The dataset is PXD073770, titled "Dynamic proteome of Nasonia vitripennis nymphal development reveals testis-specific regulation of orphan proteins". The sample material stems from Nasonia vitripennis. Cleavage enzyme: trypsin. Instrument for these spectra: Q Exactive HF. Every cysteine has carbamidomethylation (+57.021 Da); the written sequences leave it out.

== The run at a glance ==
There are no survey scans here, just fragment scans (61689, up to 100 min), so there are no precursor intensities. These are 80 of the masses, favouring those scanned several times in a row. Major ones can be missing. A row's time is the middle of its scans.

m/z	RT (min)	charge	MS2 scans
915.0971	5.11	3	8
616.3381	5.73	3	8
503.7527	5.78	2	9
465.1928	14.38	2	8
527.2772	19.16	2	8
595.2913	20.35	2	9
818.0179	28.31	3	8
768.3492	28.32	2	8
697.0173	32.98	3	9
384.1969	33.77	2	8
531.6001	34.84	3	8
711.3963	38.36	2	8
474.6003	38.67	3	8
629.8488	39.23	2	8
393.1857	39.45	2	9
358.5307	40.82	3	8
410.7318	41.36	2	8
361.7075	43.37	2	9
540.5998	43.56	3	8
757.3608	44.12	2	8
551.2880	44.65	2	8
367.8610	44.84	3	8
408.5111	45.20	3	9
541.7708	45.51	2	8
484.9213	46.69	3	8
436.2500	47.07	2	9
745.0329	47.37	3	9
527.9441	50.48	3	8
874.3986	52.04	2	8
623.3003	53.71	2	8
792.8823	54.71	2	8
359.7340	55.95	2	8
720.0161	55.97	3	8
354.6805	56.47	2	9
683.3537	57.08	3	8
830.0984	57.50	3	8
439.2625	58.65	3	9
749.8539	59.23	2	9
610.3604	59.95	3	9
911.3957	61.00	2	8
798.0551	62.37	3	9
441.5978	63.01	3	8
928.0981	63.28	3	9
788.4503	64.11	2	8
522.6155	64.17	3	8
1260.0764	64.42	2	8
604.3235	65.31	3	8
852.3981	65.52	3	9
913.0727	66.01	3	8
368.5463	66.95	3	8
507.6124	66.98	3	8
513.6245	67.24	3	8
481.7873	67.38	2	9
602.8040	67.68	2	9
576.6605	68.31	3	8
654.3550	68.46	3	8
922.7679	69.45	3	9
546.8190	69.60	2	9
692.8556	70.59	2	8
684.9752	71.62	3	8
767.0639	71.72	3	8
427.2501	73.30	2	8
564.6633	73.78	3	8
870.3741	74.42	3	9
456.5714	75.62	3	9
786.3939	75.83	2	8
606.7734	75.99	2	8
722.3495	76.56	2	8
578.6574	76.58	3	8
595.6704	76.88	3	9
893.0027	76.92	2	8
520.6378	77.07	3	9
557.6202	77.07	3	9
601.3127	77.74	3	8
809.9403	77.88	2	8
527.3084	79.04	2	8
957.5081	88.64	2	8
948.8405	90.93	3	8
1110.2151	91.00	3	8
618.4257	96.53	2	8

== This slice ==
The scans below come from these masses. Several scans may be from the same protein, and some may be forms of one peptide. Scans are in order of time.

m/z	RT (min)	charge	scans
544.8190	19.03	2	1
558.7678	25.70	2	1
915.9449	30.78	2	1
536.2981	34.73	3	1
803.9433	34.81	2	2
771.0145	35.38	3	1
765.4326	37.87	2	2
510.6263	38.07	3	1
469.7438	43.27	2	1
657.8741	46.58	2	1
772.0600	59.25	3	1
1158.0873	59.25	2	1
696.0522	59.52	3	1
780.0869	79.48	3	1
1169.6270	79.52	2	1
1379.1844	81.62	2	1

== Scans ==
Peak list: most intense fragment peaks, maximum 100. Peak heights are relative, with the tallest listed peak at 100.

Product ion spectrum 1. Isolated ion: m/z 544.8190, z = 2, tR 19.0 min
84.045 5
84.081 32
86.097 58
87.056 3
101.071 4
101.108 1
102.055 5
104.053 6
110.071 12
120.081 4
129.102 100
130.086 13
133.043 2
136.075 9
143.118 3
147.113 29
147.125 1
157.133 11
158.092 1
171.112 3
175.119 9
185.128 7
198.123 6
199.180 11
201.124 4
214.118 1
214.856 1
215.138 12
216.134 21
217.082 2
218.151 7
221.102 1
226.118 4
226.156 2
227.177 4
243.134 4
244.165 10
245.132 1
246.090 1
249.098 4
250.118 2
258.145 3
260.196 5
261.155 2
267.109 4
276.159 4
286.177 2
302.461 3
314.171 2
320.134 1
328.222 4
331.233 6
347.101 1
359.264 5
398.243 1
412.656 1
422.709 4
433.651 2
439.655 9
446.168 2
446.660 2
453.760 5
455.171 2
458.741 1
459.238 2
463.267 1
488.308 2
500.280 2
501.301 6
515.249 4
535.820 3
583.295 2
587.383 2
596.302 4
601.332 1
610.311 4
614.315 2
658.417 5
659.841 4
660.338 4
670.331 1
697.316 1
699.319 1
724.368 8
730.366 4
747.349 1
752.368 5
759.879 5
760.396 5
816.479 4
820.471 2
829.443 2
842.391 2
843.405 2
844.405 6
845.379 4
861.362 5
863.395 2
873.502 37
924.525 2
Assigned peaks: y1 +K 147.11, y2 +I 260.20, y3 +V 359.26, y4 +E 488.31, y5 +V 587.38, y6 +A 658.42, y8 +GT 816.48, y9 +G 873.50, y10++ +K 501.30, b2 +SK 216.13, b7 601.33, b8 +E 730.37, b9 +V 829.44, y1-H2O 129.10, y1-NH3 130.09, b2-H2O 198.12, b10-H2O 924.53, parent-H2O++ 535.82, E-H2O immonium 84.05, K-NH3 immonium 84.08, L/I immonium 86.10, K immonium 101.11, E immonium 102.06
Peptide: SKGGTAVEVIK
ID confidence: 0.99

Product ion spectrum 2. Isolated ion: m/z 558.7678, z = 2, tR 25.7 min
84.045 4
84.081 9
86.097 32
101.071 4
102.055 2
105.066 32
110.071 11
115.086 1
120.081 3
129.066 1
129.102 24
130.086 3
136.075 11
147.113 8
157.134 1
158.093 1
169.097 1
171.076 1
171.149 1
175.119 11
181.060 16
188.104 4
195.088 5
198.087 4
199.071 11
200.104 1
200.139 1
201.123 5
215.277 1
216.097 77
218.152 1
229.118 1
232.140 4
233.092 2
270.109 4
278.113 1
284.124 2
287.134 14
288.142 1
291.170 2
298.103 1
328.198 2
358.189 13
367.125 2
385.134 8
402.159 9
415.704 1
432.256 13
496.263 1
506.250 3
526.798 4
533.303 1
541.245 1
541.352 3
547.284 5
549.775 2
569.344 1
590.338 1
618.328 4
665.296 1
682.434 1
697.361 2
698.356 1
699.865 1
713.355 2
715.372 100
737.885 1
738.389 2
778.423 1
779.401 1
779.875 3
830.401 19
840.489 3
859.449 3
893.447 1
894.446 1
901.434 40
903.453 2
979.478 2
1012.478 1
Assigned peaks: y1 +R 175.12, y2 +G 232.14, y4 +SI 432.26, y5 +D 547.28, y7 +PA 715.37, y7++ 358.19, y8 +D 830.40, y8++ 415.70, y9 +A 901.43, b2 +SQ 216.10, b3 +A 287.13, b4 +D 402.16, y1-NH3 158.09, y3-NH3 328.20, y7-H2O 697.36, y10-H2O++ 506.25, b2-H2O 198.09, b2-NH3 199.07, b3-NH3 270.11, b4-NH3 385.13, a2 188.10, PA internal 169.10, QA internal 200.10, SI internal 201.12, ADP internal 284.12, Q-NH3 immonium 84.05, L/I immonium 86.10, Q immonium 101.07
Peptide: SQADPADSIGR
ID confidence: 0.99

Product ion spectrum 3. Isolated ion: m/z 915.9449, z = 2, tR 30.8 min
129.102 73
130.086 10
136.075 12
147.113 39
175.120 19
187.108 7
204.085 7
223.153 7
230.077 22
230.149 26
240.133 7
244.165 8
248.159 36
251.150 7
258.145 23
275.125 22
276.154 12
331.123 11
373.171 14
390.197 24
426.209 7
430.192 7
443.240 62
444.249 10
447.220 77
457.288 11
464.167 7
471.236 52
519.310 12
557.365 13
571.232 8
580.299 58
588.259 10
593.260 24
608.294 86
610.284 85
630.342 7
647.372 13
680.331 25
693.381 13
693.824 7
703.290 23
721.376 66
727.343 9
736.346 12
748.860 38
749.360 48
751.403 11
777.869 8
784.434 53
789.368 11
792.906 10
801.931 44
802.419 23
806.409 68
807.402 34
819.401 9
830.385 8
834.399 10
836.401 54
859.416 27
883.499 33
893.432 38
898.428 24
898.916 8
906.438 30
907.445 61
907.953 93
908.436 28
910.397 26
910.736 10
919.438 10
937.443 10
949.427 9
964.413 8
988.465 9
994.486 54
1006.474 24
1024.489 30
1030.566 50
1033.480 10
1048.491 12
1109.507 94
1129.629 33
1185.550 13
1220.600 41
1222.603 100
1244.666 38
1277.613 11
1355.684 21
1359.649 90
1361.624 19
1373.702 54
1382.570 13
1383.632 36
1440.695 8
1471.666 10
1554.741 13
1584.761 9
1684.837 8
Assigned peaks: y1 +K 147.11, y2 +E 276.15, y3 +N 390.20, y4 +G 447.22, y5 +Y 610.28, y7 +PV 806.41, y8 +S 893.43, y9 +T 994.49, y10 +D 1109.51, y11 +I 1222.60, y12 +H 1359.65, y12++ 680.33, y13++ +H 748.86, y14++ +Y 830.39, b4 471.24, b5 +H 608.29, b6 +I 721.38, b7 +D 836.40, b8 +T 937.44, b9 +S 1024.49, b11 +PV 1220.60, b13 +YG 1440.70, b14 +N 1554.74, b14++ 777.87, y1-H2O 129.10, y1-NH3 130.09, y2-H2O 258.15, y3-NH3 373.17, y4-NH3 430.19, y5-NH3 593.26, y7-NH3 789.37, b8-H2O 919.44, b9-H2O 1006.47, a4 443.24, a5 580.30, a6 693.38, parent-H2O++ 906.44, HI-CO internal 223.15, HI internal 251.15, HH internal 275.13, Y immonium 136.08, y13++ iso1 749.36
Peptide: IGYHHIDTSPVYGNEK picked at isotope +1
ID confidence: 0.99

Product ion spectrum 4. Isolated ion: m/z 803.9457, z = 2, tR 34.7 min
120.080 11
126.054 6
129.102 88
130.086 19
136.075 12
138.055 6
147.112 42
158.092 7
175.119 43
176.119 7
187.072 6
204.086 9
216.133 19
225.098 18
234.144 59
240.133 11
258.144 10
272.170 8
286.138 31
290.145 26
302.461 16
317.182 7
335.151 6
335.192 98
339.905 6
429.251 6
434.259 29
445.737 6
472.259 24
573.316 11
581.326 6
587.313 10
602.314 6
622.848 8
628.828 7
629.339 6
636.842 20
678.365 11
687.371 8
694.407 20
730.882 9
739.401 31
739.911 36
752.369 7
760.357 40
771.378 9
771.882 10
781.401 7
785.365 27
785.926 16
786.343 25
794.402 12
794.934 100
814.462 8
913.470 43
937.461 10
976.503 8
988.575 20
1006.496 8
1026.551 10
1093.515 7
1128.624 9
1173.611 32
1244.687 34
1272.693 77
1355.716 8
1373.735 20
Assigned peaks: y1 +K 147.11, y2 +S 234.14, y3 +T 335.19, y4 +V 434.26, y5 +F 581.33, y6 +L 694.41, b2 +EG 187.07, b3 +V 286.14, b8 913.47, b9 +L 1026.55, b10 +F 1173.61, b10++ 587.31, b11 +V 1272.69, b11++ 636.84, b12 +T 1373.74, b12++ 687.37, b13++ +S 730.88, y1-H2O 129.10, y1-NH3 130.09, y2-H2O 216.13, y3-H2O 317.18, b12-H2O 1355.72, b12-H2O++ 678.37, a3 258.14, a11 1244.69, parent-H2O++ 794.93, F immonium 120.08
Peptide: EGVVKREDLFVTSK
ID confidence: 0.99

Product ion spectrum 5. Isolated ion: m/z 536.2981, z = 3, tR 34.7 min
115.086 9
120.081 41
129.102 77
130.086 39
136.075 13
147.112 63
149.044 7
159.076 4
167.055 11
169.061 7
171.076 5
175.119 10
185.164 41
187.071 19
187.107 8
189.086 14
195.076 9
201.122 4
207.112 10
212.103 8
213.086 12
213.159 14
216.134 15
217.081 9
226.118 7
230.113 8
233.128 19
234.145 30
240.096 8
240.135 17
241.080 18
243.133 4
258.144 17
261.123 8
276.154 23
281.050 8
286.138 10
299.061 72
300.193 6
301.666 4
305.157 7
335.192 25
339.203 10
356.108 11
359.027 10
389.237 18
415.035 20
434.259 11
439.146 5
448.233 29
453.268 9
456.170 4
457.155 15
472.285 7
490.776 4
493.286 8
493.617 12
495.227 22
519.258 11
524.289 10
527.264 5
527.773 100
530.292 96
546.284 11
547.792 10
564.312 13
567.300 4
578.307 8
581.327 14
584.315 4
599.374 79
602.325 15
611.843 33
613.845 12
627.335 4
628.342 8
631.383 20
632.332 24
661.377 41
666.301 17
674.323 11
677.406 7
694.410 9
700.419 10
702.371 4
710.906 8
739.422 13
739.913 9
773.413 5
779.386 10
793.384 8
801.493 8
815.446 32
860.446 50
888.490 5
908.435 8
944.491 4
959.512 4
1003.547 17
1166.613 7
The same neutral mass as scan 4, at another charge and at about the same time. Shared peaks include scan 4's b2, b3, y1, y2, y3, y4, y5 and y6.
Assigned peaks: y1 +K 147.11, y2 +S 234.15, y3 +T 335.19, y4 +V 434.26, y5 +F 581.33, y6 +L 694.41, y9++ +RED 547.79, y10++ +K 611.84, y11++ +V 661.38, y12++ +V 710.91, y13++ +G 739.42, y13+++ 493.29, b2 +EG 187.07, b3 +V 286.14, y1-H2O 129.10, y1-NH3 130.09, y2-H2O 216.13, b2-H2O 169.06, b8-H2O++ 448.23, b10-H2O++ 578.31, b11-NH3++ 628.34, a2 159.08, a3 258.14, parent-H2O+++ 530.29, F immonium 120.08, y13+++ iso1 493.62
Peptide: EGVVKREDLFVTSK
ID confidence: 0.99
Looks chimeric with: QEDTPLLEK [z=2] - y2 276.15, y3 389.24, y5 599.37, y6 700.42, y7 815.45, y8 944.49

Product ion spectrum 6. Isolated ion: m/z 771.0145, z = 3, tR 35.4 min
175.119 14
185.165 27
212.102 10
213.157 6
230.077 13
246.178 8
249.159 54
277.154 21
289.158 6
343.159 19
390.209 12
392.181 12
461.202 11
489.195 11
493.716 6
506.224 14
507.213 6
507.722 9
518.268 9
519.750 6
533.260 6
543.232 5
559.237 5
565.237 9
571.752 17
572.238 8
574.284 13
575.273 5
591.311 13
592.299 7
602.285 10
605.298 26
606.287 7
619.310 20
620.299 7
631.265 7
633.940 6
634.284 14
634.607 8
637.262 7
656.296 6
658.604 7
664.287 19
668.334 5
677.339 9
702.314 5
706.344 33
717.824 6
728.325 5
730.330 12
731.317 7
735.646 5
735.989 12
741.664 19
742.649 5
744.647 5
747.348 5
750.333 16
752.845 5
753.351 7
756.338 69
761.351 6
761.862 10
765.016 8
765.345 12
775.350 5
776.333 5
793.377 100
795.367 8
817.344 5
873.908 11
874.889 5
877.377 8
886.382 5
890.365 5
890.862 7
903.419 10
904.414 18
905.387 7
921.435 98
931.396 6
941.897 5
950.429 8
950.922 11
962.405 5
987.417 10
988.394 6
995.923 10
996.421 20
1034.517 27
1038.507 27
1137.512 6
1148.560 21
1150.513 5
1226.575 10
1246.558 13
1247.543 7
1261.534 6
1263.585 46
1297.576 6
Assigned peaks: y1 +R 175.12, y9 1038.51, y11 +GM 1226.58, y16++ 873.91, b6 565.24, b9 +PSQ 877.38, b10++ +H 507.72, b12++ +AG 571.75, b8-H2O 731.32, b10-H2O 996.42, parent-H2O+++ 765.02, parent-NH3+++ 765.35
Peptide: AGPSHDPSQHAGMPSWHIAGDR
ID confidence: 0.90

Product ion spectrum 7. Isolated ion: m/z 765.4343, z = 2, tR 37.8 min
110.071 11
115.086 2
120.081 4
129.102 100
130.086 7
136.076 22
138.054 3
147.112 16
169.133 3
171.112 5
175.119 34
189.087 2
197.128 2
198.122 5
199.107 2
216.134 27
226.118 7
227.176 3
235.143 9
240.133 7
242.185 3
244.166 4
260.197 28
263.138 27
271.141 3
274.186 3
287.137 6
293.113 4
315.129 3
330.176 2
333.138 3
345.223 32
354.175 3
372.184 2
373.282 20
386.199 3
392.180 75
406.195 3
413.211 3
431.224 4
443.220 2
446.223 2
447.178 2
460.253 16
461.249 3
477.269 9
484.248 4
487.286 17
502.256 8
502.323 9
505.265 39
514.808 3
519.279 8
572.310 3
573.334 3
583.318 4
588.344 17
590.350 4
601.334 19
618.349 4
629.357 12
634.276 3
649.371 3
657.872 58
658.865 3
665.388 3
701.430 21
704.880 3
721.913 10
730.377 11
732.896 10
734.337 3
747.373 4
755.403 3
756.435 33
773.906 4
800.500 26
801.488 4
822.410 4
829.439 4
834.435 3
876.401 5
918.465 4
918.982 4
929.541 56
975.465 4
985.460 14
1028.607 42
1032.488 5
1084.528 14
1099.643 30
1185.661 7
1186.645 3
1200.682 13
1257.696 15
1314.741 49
Against scan 1, this peptide measures about 441.23 Da heavier. Shared peaks include scan 1's b2, b7, b8 and b9. Shifted by that mass: scan 1's y1 to 588.34 (y5 here), y2 to 701.43 (y6 here), y3 to 800.50 (y7 here), y4 to 929.54 (y8 here), y5 to 1028.61 (y9 here).
Assigned peaks: y1 +R 175.12, y2 +V 274.19, y3 +A 345.22, y4 +D 460.25, y5 +K 588.34, y6 +I 701.43, y7 +V 800.50, y8 +E 929.54, y9 +V 1028.61, y9++ 514.81, y10 +A 1099.64, y11 +T 1200.68, y12 +G 1257.70, y12++ 629.36, y13 +G 1314.74, y13++ 657.87, y14++ +K 721.91, b2 +SK 216.13, b4 +GG 330.18, b5 +T 431.22, b6 +A 502.26, b7 +V 601.33, b8 +E 730.38, b9 +V 829.44, b12 +IKD 1185.66, y4-NH3 443.22, b2-H2O 198.12, b2-NH3 199.11, b5-H2O 413.21, b6-H2O 484.25, b7-H2O 583.32, a7 573.33, parent-H2O++ 756.44, AV internal 171.11, IK internal 242.19
Peptide: SKGGTAVEVIKDAVR
ID confidence: 0.99

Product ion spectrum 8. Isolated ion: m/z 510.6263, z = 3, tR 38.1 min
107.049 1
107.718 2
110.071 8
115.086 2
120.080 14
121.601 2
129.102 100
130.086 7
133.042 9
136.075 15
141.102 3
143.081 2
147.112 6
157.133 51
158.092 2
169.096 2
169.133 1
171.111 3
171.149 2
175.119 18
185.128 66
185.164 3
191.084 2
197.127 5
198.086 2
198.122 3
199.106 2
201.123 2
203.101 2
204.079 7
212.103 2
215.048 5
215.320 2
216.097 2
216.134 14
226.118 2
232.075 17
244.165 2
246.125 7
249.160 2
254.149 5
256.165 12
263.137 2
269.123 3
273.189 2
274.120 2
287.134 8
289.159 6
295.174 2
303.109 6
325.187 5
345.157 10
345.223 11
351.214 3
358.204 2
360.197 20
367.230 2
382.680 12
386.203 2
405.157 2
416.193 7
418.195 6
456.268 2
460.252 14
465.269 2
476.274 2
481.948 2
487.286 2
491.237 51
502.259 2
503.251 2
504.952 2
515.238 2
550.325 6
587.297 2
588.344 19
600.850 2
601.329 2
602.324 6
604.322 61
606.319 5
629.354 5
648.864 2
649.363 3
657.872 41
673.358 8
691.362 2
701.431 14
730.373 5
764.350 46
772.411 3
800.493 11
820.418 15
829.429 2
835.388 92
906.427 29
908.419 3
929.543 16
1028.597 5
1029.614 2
The same neutral mass as scan 7, at another charge and at about the same time. Shared peaks include that scan's y4, y5, y6, y7, y8, y9, y12++ and y13++.
Assigned peaks: y1 +R 175.12, y3 +AV 345.22, y4 +D 460.25, y5 +K 588.34, y6 +I 701.43, y6++ 351.21, y7 +V 800.49, y8 +E 929.54, y8++ 465.27, y9 +V 1028.60, y10++ +A 550.33, y11++ +T 600.85, y12++ +G 629.35, y13++ +G 657.87, b2 +SK 216.13, b6 502.26, b7 +V 601.33, b8 +E 730.37, b9 +V 829.43, y1-NH3 158.09, y8-H2O++ 456.27, y13-H2O++ 648.86, y13-NH3++ 649.36, b2-H2O 198.12, b2-NH3 199.11, parent-NH3+++ 504.95, GGT-H2O internal 198.09, GGT internal 216.10, GGTA internal 287.13
Peptide: SKGGTAVEVIKDAVR
ID confidence: 0.99

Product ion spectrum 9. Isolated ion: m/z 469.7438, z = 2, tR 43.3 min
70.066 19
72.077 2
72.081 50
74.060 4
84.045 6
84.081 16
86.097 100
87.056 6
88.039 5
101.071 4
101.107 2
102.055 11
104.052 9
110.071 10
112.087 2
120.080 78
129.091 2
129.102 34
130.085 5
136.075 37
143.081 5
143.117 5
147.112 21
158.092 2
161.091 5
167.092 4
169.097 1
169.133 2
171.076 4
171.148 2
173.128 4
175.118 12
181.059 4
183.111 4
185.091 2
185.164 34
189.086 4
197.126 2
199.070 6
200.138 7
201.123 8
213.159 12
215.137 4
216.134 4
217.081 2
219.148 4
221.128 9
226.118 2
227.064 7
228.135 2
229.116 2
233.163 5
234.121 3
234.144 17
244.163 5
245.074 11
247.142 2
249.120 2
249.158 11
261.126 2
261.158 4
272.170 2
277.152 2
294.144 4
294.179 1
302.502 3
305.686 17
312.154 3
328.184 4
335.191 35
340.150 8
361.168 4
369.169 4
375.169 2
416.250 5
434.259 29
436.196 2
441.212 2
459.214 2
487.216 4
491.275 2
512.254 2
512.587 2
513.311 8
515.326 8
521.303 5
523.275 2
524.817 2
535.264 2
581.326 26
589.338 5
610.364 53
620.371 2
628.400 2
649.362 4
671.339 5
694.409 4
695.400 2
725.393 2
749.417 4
Relative to scan 5, the neutral mass is about 668.40 Da lighter. Recurring here: scan 5's y1, y2, y3, y4, y5 and y6.
Assigned peaks: y1 +K 147.11, y2 +S 234.14, y3 +T 335.19, y4 +V 434.26, y5 +F 581.33, y6 +L 694.41, b2 +ED 245.07, y1-H2O 129.10, y1-NH3 130.09, y2-H2O 216.13, y4-H2O 416.25, b2-H2O 227.06, b3-H2O 340.15, b4-H2O 487.22, a1 102.06, a2 217.08, TS-CO internal 161.09, TS-H2O internal 171.08, VT-CO internal 173.13, VT-H2O internal 183.11, TS internal 189.09, VT internal 201.12, FV-CO internal 219.15, DL internal 229.12, LF-CO internal 233.16, FV internal 247.14, LF internal 261.16, V immonium 72.08, T immonium 74.06, E-H2O immonium 84.05, K-NH3 immonium 84.08, L/I immonium 86.10, D immonium 88.04, K immonium 101.11, F immonium 120.08
Peptide: EDLFVTSK
ID confidence: 0.90
Competing matches: EDIFVTSK, 0.10
Leucine and isoleucine cannot be told apart here.

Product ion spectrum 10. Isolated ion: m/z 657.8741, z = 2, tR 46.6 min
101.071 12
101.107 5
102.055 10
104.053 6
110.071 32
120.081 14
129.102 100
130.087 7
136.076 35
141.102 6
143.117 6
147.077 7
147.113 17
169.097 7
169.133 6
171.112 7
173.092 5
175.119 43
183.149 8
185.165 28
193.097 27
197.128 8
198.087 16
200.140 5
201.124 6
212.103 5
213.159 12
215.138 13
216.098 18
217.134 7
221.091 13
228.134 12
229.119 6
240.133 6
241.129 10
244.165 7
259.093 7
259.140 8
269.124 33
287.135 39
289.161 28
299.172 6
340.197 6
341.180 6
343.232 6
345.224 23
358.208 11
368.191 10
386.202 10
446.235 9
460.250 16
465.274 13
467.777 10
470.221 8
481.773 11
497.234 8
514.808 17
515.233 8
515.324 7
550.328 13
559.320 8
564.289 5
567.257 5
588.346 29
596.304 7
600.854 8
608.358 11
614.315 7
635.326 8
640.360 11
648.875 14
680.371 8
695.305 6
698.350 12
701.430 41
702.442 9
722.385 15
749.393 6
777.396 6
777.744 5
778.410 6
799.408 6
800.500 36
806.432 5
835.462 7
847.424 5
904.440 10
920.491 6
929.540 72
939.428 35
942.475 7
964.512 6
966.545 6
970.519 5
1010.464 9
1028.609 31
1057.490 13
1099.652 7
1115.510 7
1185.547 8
Against scan 7, this peptide measures about 215.12 Da lighter. Recurring here: that scan's y4, y5, y6, y7, y8, y9, y9++ and y10. Moved by the same mass: scan 7's b5 to 216.10 (b3 here), b6 to 287.14 (b4 here), b9 to 614.32 (b7 here), b12 to 970.52 (b10 here).
Assigned peaks: y1 +R 175.12, y3 +AV 345.22, y4 +D 460.25, y5 +K 588.35, y6 +I 701.43, y7 +V 800.50, y8 +E 929.54, y8++ 465.27, y9 +V 1028.61, y9++ 514.81, y10 +A 1099.65, y10++ 550.33, y11++ +T 600.85, b3 +GGT 216.10, b4 +A 287.14, b5 +V 386.20, b7 +EV 614.32, b10 +IKD 970.52, b3-H2O 198.09, b4-H2O 269.12, b5-H2O 368.19, b6-H2O 497.23, b7-H2O 596.30, a4 259.14, a5 358.21, K immonium 101.11, E immonium 102.06
Peptide: GGTAVEVIKDAVR
ID confidence: 0.99

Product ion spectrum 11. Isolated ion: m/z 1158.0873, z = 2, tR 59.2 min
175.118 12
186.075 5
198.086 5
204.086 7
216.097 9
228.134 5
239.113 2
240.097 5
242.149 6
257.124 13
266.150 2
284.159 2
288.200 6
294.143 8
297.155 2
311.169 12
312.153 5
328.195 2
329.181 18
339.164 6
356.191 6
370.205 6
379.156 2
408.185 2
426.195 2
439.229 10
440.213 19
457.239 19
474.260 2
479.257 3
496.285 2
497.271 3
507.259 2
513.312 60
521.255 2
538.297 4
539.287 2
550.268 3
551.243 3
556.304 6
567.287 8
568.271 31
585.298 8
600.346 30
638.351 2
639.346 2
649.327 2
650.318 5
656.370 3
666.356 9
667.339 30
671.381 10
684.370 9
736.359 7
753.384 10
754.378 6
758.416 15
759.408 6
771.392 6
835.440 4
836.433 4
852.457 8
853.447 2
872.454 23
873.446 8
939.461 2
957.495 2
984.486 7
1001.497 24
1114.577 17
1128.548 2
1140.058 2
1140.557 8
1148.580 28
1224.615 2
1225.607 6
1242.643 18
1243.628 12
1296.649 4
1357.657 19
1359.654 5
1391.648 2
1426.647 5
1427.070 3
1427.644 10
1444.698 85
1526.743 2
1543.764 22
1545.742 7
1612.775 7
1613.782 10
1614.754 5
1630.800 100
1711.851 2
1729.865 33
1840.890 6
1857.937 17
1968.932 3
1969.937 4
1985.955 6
Assigned peaks: y1 +R 175.12, y2 +L 288.20, y4 +PQ 513.31, y5 +S 600.35, y6 +A 671.38, y7 +S 758.42, y8 +N 872.45, y9 +E 1001.50, y10 +L 1114.58, y11 +Q 1242.64, y12 +D 1357.66, y13 +S 1444.70, y14 +V 1543.76, y15 +S 1630.80, y16 +V 1729.87, y17 +Q 1857.94, b2 +QS 216.10, b3 +I 329.18, b4 +Q 457.24, b5 +Q 585.30, b6 +V 684.37, b7 +S 771.39, b9 +VS 957.50, y4-NH3 496.29, y11-H2O 1224.62, y11-NH3 1225.61, y14-NH3 1526.74, y15-H2O 1612.78, y15-NH3 1613.78, y16-H2O 1711.85, y17-NH3 1840.89, b2-H2O 198.09, b3-H2O 311.17, b3-NH3 312.15, b4-H2O 439.23, b4-NH3 440.21, b5-H2O 567.29, b5-NH3 568.27, b6-H2O 666.36, b6-NH3 667.34, b7-H2O 753.38, b7-NH3 754.38, b8-H2O 852.46, b8-NH3 853.45, b12-NH3 1296.65, a6 656.37, parent-H2O++ 1148.58, QV internal 228.13, IQ internal 242.15, QQ internal 257.12, QQV internal 356.19, IQQ internal 370.21
Peptide: QSIQQVSVSDQLENSASPQLR picked at isotope +1
ID confidence: 0.99

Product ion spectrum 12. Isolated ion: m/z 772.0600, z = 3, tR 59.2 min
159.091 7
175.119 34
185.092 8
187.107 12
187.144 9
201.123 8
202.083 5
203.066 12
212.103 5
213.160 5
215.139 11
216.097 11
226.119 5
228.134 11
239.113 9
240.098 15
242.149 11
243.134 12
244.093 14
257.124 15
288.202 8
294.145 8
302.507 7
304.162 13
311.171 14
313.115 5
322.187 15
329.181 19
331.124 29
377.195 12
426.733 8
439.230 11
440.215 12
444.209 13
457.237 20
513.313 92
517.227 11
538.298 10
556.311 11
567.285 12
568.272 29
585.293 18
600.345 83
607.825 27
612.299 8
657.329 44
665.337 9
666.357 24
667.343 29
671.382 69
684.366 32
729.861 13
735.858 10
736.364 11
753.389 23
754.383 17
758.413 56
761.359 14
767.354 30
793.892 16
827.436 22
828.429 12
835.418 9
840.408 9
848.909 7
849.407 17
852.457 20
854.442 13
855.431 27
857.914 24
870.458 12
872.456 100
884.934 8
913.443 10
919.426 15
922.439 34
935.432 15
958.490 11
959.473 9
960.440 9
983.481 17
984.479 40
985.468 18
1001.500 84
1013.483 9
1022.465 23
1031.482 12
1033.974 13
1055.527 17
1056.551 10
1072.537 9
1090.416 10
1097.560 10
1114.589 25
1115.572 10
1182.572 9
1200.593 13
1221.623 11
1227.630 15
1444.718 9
Assigned peaks: y1 +R 175.12, y2 +L 288.20, y4 +PQ 513.31, y5 +S 600.35, y6 +A 671.38, y7 +S 758.41, y8 +N 872.46, y9 +E 1001.50, y10 +L 1114.59, b2 +QS 216.10, b3 +I 329.18, b4 +Q 457.24, b5 +Q 585.29, b6 +V 684.37, b8 +SV 870.46, b11 +SDQ 1200.59, y8-H2O 854.44, y8-NH3 855.43, y9-H2O 983.48, y9-NH3 984.48, y10-NH3 1097.56, b3-H2O 311.17, b4-H2O 439.23, b4-NH3 440.22, b5-H2O 567.29, b5-NH3 568.27, b6-H2O 666.36, b6-NH3 667.34, b7-H2O 753.39, b8-H2O 852.46, b11-H2O 1182.57, SP internal 185.09, VS internal 187.11, SI internal 201.12, NS internal 202.08, SD internal 203.07, LE-CO internal 215.14, PQ internal 226.12, QV internal 228.13, IQ internal 242.15, LE internal 243.13, DQ internal 244.09, QQ internal 257.12, SDQ-H2O internal 313.12, SDQ internal 331.12, SDQL internal 444.21
Peptide: QSIQQVSVSDQLENSASPQLR
ID confidence: 0.99

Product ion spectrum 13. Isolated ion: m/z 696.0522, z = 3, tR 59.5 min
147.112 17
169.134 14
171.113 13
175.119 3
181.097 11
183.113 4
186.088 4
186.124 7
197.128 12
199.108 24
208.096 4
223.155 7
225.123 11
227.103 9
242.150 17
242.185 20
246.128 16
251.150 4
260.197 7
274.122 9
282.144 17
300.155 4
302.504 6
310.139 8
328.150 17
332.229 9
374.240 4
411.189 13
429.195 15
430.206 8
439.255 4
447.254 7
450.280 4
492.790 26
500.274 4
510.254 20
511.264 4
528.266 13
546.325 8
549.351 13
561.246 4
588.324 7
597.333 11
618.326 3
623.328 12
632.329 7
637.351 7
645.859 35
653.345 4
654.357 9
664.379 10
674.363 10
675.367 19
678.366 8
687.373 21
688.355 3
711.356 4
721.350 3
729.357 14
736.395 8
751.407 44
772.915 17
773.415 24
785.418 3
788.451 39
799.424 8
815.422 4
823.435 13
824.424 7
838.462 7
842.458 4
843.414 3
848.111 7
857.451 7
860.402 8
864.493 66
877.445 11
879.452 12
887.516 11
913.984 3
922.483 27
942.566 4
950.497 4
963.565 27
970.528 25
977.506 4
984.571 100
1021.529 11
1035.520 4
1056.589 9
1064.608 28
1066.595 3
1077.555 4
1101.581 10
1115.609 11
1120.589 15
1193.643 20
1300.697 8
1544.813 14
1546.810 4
Assigned peaks: nothing assigned
Peptide: no reliable match
Some peaks fit a peptide that may have been co-isolated: IKPTTPFGQMPVLEVDGKK [z=3] - y1 147.11, b2 242.19, y3 332.23, y4 447.25, y5 546.33, y6 675.37, y7 788.45, y8 887.52, y9 984.57, b10 1101.58, y10 1115.61, y12 1300.70, y14 1544.81

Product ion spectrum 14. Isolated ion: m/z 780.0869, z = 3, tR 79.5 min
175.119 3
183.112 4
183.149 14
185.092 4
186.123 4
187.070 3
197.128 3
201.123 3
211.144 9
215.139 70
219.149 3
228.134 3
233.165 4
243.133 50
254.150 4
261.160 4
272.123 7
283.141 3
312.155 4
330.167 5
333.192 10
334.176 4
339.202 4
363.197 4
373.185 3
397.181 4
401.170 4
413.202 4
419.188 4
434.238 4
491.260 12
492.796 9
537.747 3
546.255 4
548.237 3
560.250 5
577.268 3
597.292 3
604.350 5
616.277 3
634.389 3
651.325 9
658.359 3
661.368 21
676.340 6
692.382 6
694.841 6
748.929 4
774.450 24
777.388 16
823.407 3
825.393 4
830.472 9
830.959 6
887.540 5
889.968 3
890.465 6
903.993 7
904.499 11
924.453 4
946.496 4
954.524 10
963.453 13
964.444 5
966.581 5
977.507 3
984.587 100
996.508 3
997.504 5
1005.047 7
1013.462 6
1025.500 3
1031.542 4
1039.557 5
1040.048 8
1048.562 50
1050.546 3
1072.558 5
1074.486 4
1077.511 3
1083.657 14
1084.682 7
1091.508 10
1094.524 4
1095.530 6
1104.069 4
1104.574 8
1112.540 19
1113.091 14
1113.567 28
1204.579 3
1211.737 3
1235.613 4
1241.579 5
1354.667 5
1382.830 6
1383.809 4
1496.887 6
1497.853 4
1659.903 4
Assigned peaks: y2 +WK 333.19, y3 +T 434.24, y4 +G 491.26, y5 +L 604.35, y6 +G 661.37, y7 +L 774.45, y8 +I 887.54, y9 +P 984.59, y9++ 492.80, y10 +V 1083.66, y11 +K 1211.74, y13 +GN 1382.83, y14 +N 1496.89, y14++ 748.93, y15 +Y 1659.90, y15++ 830.47, y16++ +F 903.99, y17++ +T 954.52, y18++ +T 1005.05, y19++ +S 1048.56, y20++ +E 1113.09, b2 +IE 243.13, b3 +S 330.17, b9 1013.46, b12 +NKV 1354.67, y9-H2O 966.58, y19-H2O++ 1039.56, y19-NH3++ 1040.05, y20-H2O++ 1104.07, y20-NH3++ 1104.57, b3-H2O 312.16, b4-H2O 413.20, a2 215.14, PI-CO internal 183.15, VP internal 197.13, PI internal 211.14, GLG internal 228.13, y16++ iso1 904.50
Peptide: IESTTFYNGNKVPILGLGTWK
ID confidence: 0.99

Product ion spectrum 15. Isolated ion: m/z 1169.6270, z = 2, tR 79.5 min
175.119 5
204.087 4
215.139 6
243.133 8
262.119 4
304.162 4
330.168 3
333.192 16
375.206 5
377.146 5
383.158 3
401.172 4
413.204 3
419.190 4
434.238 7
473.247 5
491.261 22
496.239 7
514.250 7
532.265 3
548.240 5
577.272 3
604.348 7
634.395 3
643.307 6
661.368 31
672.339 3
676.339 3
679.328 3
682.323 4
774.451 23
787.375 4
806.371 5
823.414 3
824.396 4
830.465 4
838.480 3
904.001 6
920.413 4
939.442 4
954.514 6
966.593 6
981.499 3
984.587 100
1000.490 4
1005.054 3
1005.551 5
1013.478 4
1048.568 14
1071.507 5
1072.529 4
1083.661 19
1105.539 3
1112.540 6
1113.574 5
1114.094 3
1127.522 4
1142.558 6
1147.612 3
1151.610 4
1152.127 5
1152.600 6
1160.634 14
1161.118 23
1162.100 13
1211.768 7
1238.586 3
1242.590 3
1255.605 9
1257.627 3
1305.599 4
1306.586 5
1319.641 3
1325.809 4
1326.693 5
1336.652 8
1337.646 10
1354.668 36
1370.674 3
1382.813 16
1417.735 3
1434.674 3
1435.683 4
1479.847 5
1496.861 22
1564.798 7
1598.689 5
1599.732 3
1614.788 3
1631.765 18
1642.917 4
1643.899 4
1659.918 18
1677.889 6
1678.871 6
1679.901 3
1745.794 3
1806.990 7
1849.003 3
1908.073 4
The same neutral mass as scan 14, at another charge and at about the same time. Shared peaks include that scan's y13, y14, y15, y15++, y16++, y17++, y18++ and y19++.
Assigned peaks: y2 +WK 333.19, y3 +T 434.24, y4 +G 491.26, y5 +L 604.35, y6 +G 661.37, y7 +L 774.45, y9 +PI 984.59, y10 +V 1083.66, y11 +K 1211.77, y12 +N 1325.81, y13 +G 1382.81, y14 +N 1496.86, y15 +Y 1659.92, y15++ 830.47, y16 +F 1806.99, y16++ 904.00, y17 +T 1908.07, y17++ 954.51, y18++ +T 1005.05, y19++ +S 1048.57, b2 +IE 243.13, b3 +S 330.17, b5 +TT 532.27, b6 +F 679.33, b10 1127.52, b11 +K 1255.61, b12 +V 1354.67, b14 +PI 1564.80, b15 +L 1677.89, y4-H2O 473.25, y9-H2O 966.59, y14-NH3 1479.85, y15-NH3 1642.92, b4-H2O 413.20, b5-H2O 514.25, b7-H2O 824.40, b11-NH3 1238.59, b12-H2O 1336.65, b12-NH3 1337.65, b13-NH3 1434.67, a2 215.14, parent-H2O++ 1160.63, parent-NH3++ 1161.12, y18++ iso1 1005.55, b13-NH3 iso1 1435.68
Peptide: IESTTFYNGNKVPILGLGTWK
ID confidence: 0.99

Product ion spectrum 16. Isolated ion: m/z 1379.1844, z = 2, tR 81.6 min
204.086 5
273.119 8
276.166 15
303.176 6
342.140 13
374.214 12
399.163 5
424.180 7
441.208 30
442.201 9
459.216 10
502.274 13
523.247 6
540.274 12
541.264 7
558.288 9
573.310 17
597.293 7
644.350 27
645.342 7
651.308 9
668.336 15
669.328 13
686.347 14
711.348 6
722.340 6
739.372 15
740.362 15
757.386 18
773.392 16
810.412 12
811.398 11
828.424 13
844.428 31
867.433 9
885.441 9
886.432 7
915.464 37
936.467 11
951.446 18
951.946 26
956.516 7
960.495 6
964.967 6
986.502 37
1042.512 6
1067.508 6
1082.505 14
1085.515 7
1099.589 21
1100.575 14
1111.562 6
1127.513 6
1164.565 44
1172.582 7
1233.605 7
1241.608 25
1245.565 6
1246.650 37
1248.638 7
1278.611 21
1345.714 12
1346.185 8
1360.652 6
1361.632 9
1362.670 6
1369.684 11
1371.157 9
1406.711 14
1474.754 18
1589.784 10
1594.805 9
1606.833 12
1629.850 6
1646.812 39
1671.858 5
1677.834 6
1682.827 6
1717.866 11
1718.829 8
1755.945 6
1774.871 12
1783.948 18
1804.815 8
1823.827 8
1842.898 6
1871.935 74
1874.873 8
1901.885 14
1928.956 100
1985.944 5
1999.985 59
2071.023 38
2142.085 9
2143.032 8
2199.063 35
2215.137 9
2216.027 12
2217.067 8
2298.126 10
Assigned peaks: y2 +QR 303.18, y3 +A 374.21, y4 +Q 502.27, y5 +A 573.31, y6 +A 644.35, y7 +E 773.39, y8 +A 844.43, y9 +A 915.46, y10 +A 986.50, y11 +L 1099.59, y12 +F 1246.65, y13 +V 1345.71, y14 +E 1474.75, y15 +D 1589.78, y16 +G 1646.81, y17 +A 1717.87, y18 +G 1774.87, y19 +P 1871.94, y19++ 936.47, y20 +G 1928.96, y20++ 964.97, y21 +A 1999.99, y22 +A 2071.02, y23 +A 2142.09, y24 +G 2199.06, y25 +V 2298.13, b3 +SNA 273.12, b5 +SV 459.22, b6 +V 558.29, b8 +GA 686.35, b9 +A 757.39, b10 +A 828.42, b11 +G 885.44, y27-H2O++ 1233.61, b4-H2O 342.14, b5-H2O 441.21, b5-NH3 442.20, b6-H2O 540.27, b6-NH3 541.26, b7-H2O 597.29, b8-H2O 668.34, b8-NH3 669.33, b9-H2O 739.37, b9-NH3 740.36, b10-H2O 810.41, b10-NH3 811.40, b11-H2O 867.43, parent-H2O++ 1369.68
Peptide: SNASVVGAAAGPGAGDEVFLAAAEAAQAQR picked at isotope +1
ID confidence: 0.99

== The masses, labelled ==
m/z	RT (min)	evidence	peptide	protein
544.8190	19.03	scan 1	SKGGTAVEVIK	NADP-dependent oxidoreductase domain-containing protein (A0A7M6W5M5)
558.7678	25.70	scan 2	SQADPADSIGR	BTB domain-containing protein (A0A7M7QJ45)
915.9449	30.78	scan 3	IGYHHIDTSPVYGNEK picked at isotope +1	NADP-dependent oxidoreductase domain-containing protein (A0A7M6W5M5)
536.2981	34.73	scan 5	EGVVKREDLFVTSK	NADP-dependent oxidoreductase domain-containing protein (A0A7M6W5M5)
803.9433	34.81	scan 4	EGVVKREDLFVTSK	NADP-dependent oxidoreductase domain-containing protein (A0A7M6W5M5)
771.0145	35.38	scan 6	AGPSHDPSQHAGMPSWHIAGDR	BTB domain-containing protein (A0A7M7QJ45)
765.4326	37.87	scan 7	SKGGTAVEVIKDAVR	NADP-dependent oxidoreductase domain-containing protein (A0A7M6W5M5)
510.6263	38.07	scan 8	SKGGTAVEVIKDAVR	NADP-dependent oxidoreductase domain-containing protein (A0A7M6W5M5)
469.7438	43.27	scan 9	EDLFVTSK	NADP-dependent oxidoreductase domain-containing protein (A0A7M6W5M5)
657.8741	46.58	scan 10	GGTAVEVIKDAVR	NADP-dependent oxidoreductase domain-containing protein (A0A7M6W5M5)
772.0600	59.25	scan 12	QSIQQVSVSDQLENSASPQLR	BTB domain-containing protein (A0A7M7QJ45)
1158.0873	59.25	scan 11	QSIQQVSVSDQLENSASPQLR picked at isotope +1	BTB domain-containing protein (A0A7M7QJ45)
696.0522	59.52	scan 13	unassigned	-
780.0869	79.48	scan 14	IESTTFYNGNKVPILGLGTWK	NADP-dependent oxidoreductase domain-containing protein (A0A7M6W5M5)
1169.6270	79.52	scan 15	IESTTFYNGNKVPILGLGTWK	NADP-dependent oxidoreductase domain-containing protein (A0A7M6W5M5)
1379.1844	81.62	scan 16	SNASVVGAAAGPGAGDEVFLAAAEAAQAQR picked at isotope +1	BTB domain-containing protein (A0A7M7QJ45)

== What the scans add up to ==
- Scans 1, 3, 4, 5, 7, 8, 9, 10, 14 and 15: 7 peptides of NADP-dependent oxidoreductase domain-containing protein (A0A7M6W5M5). These scans cover residues 31-82 and 94-107 of its 343 residues.
- Scans 2, 6, 11, 12 and 16: 4 peptides of BTB domain-containing protein (A0A7M7QJ45). These scans cover residues 178-198, 256-266 and 331-382 of its 826 residues.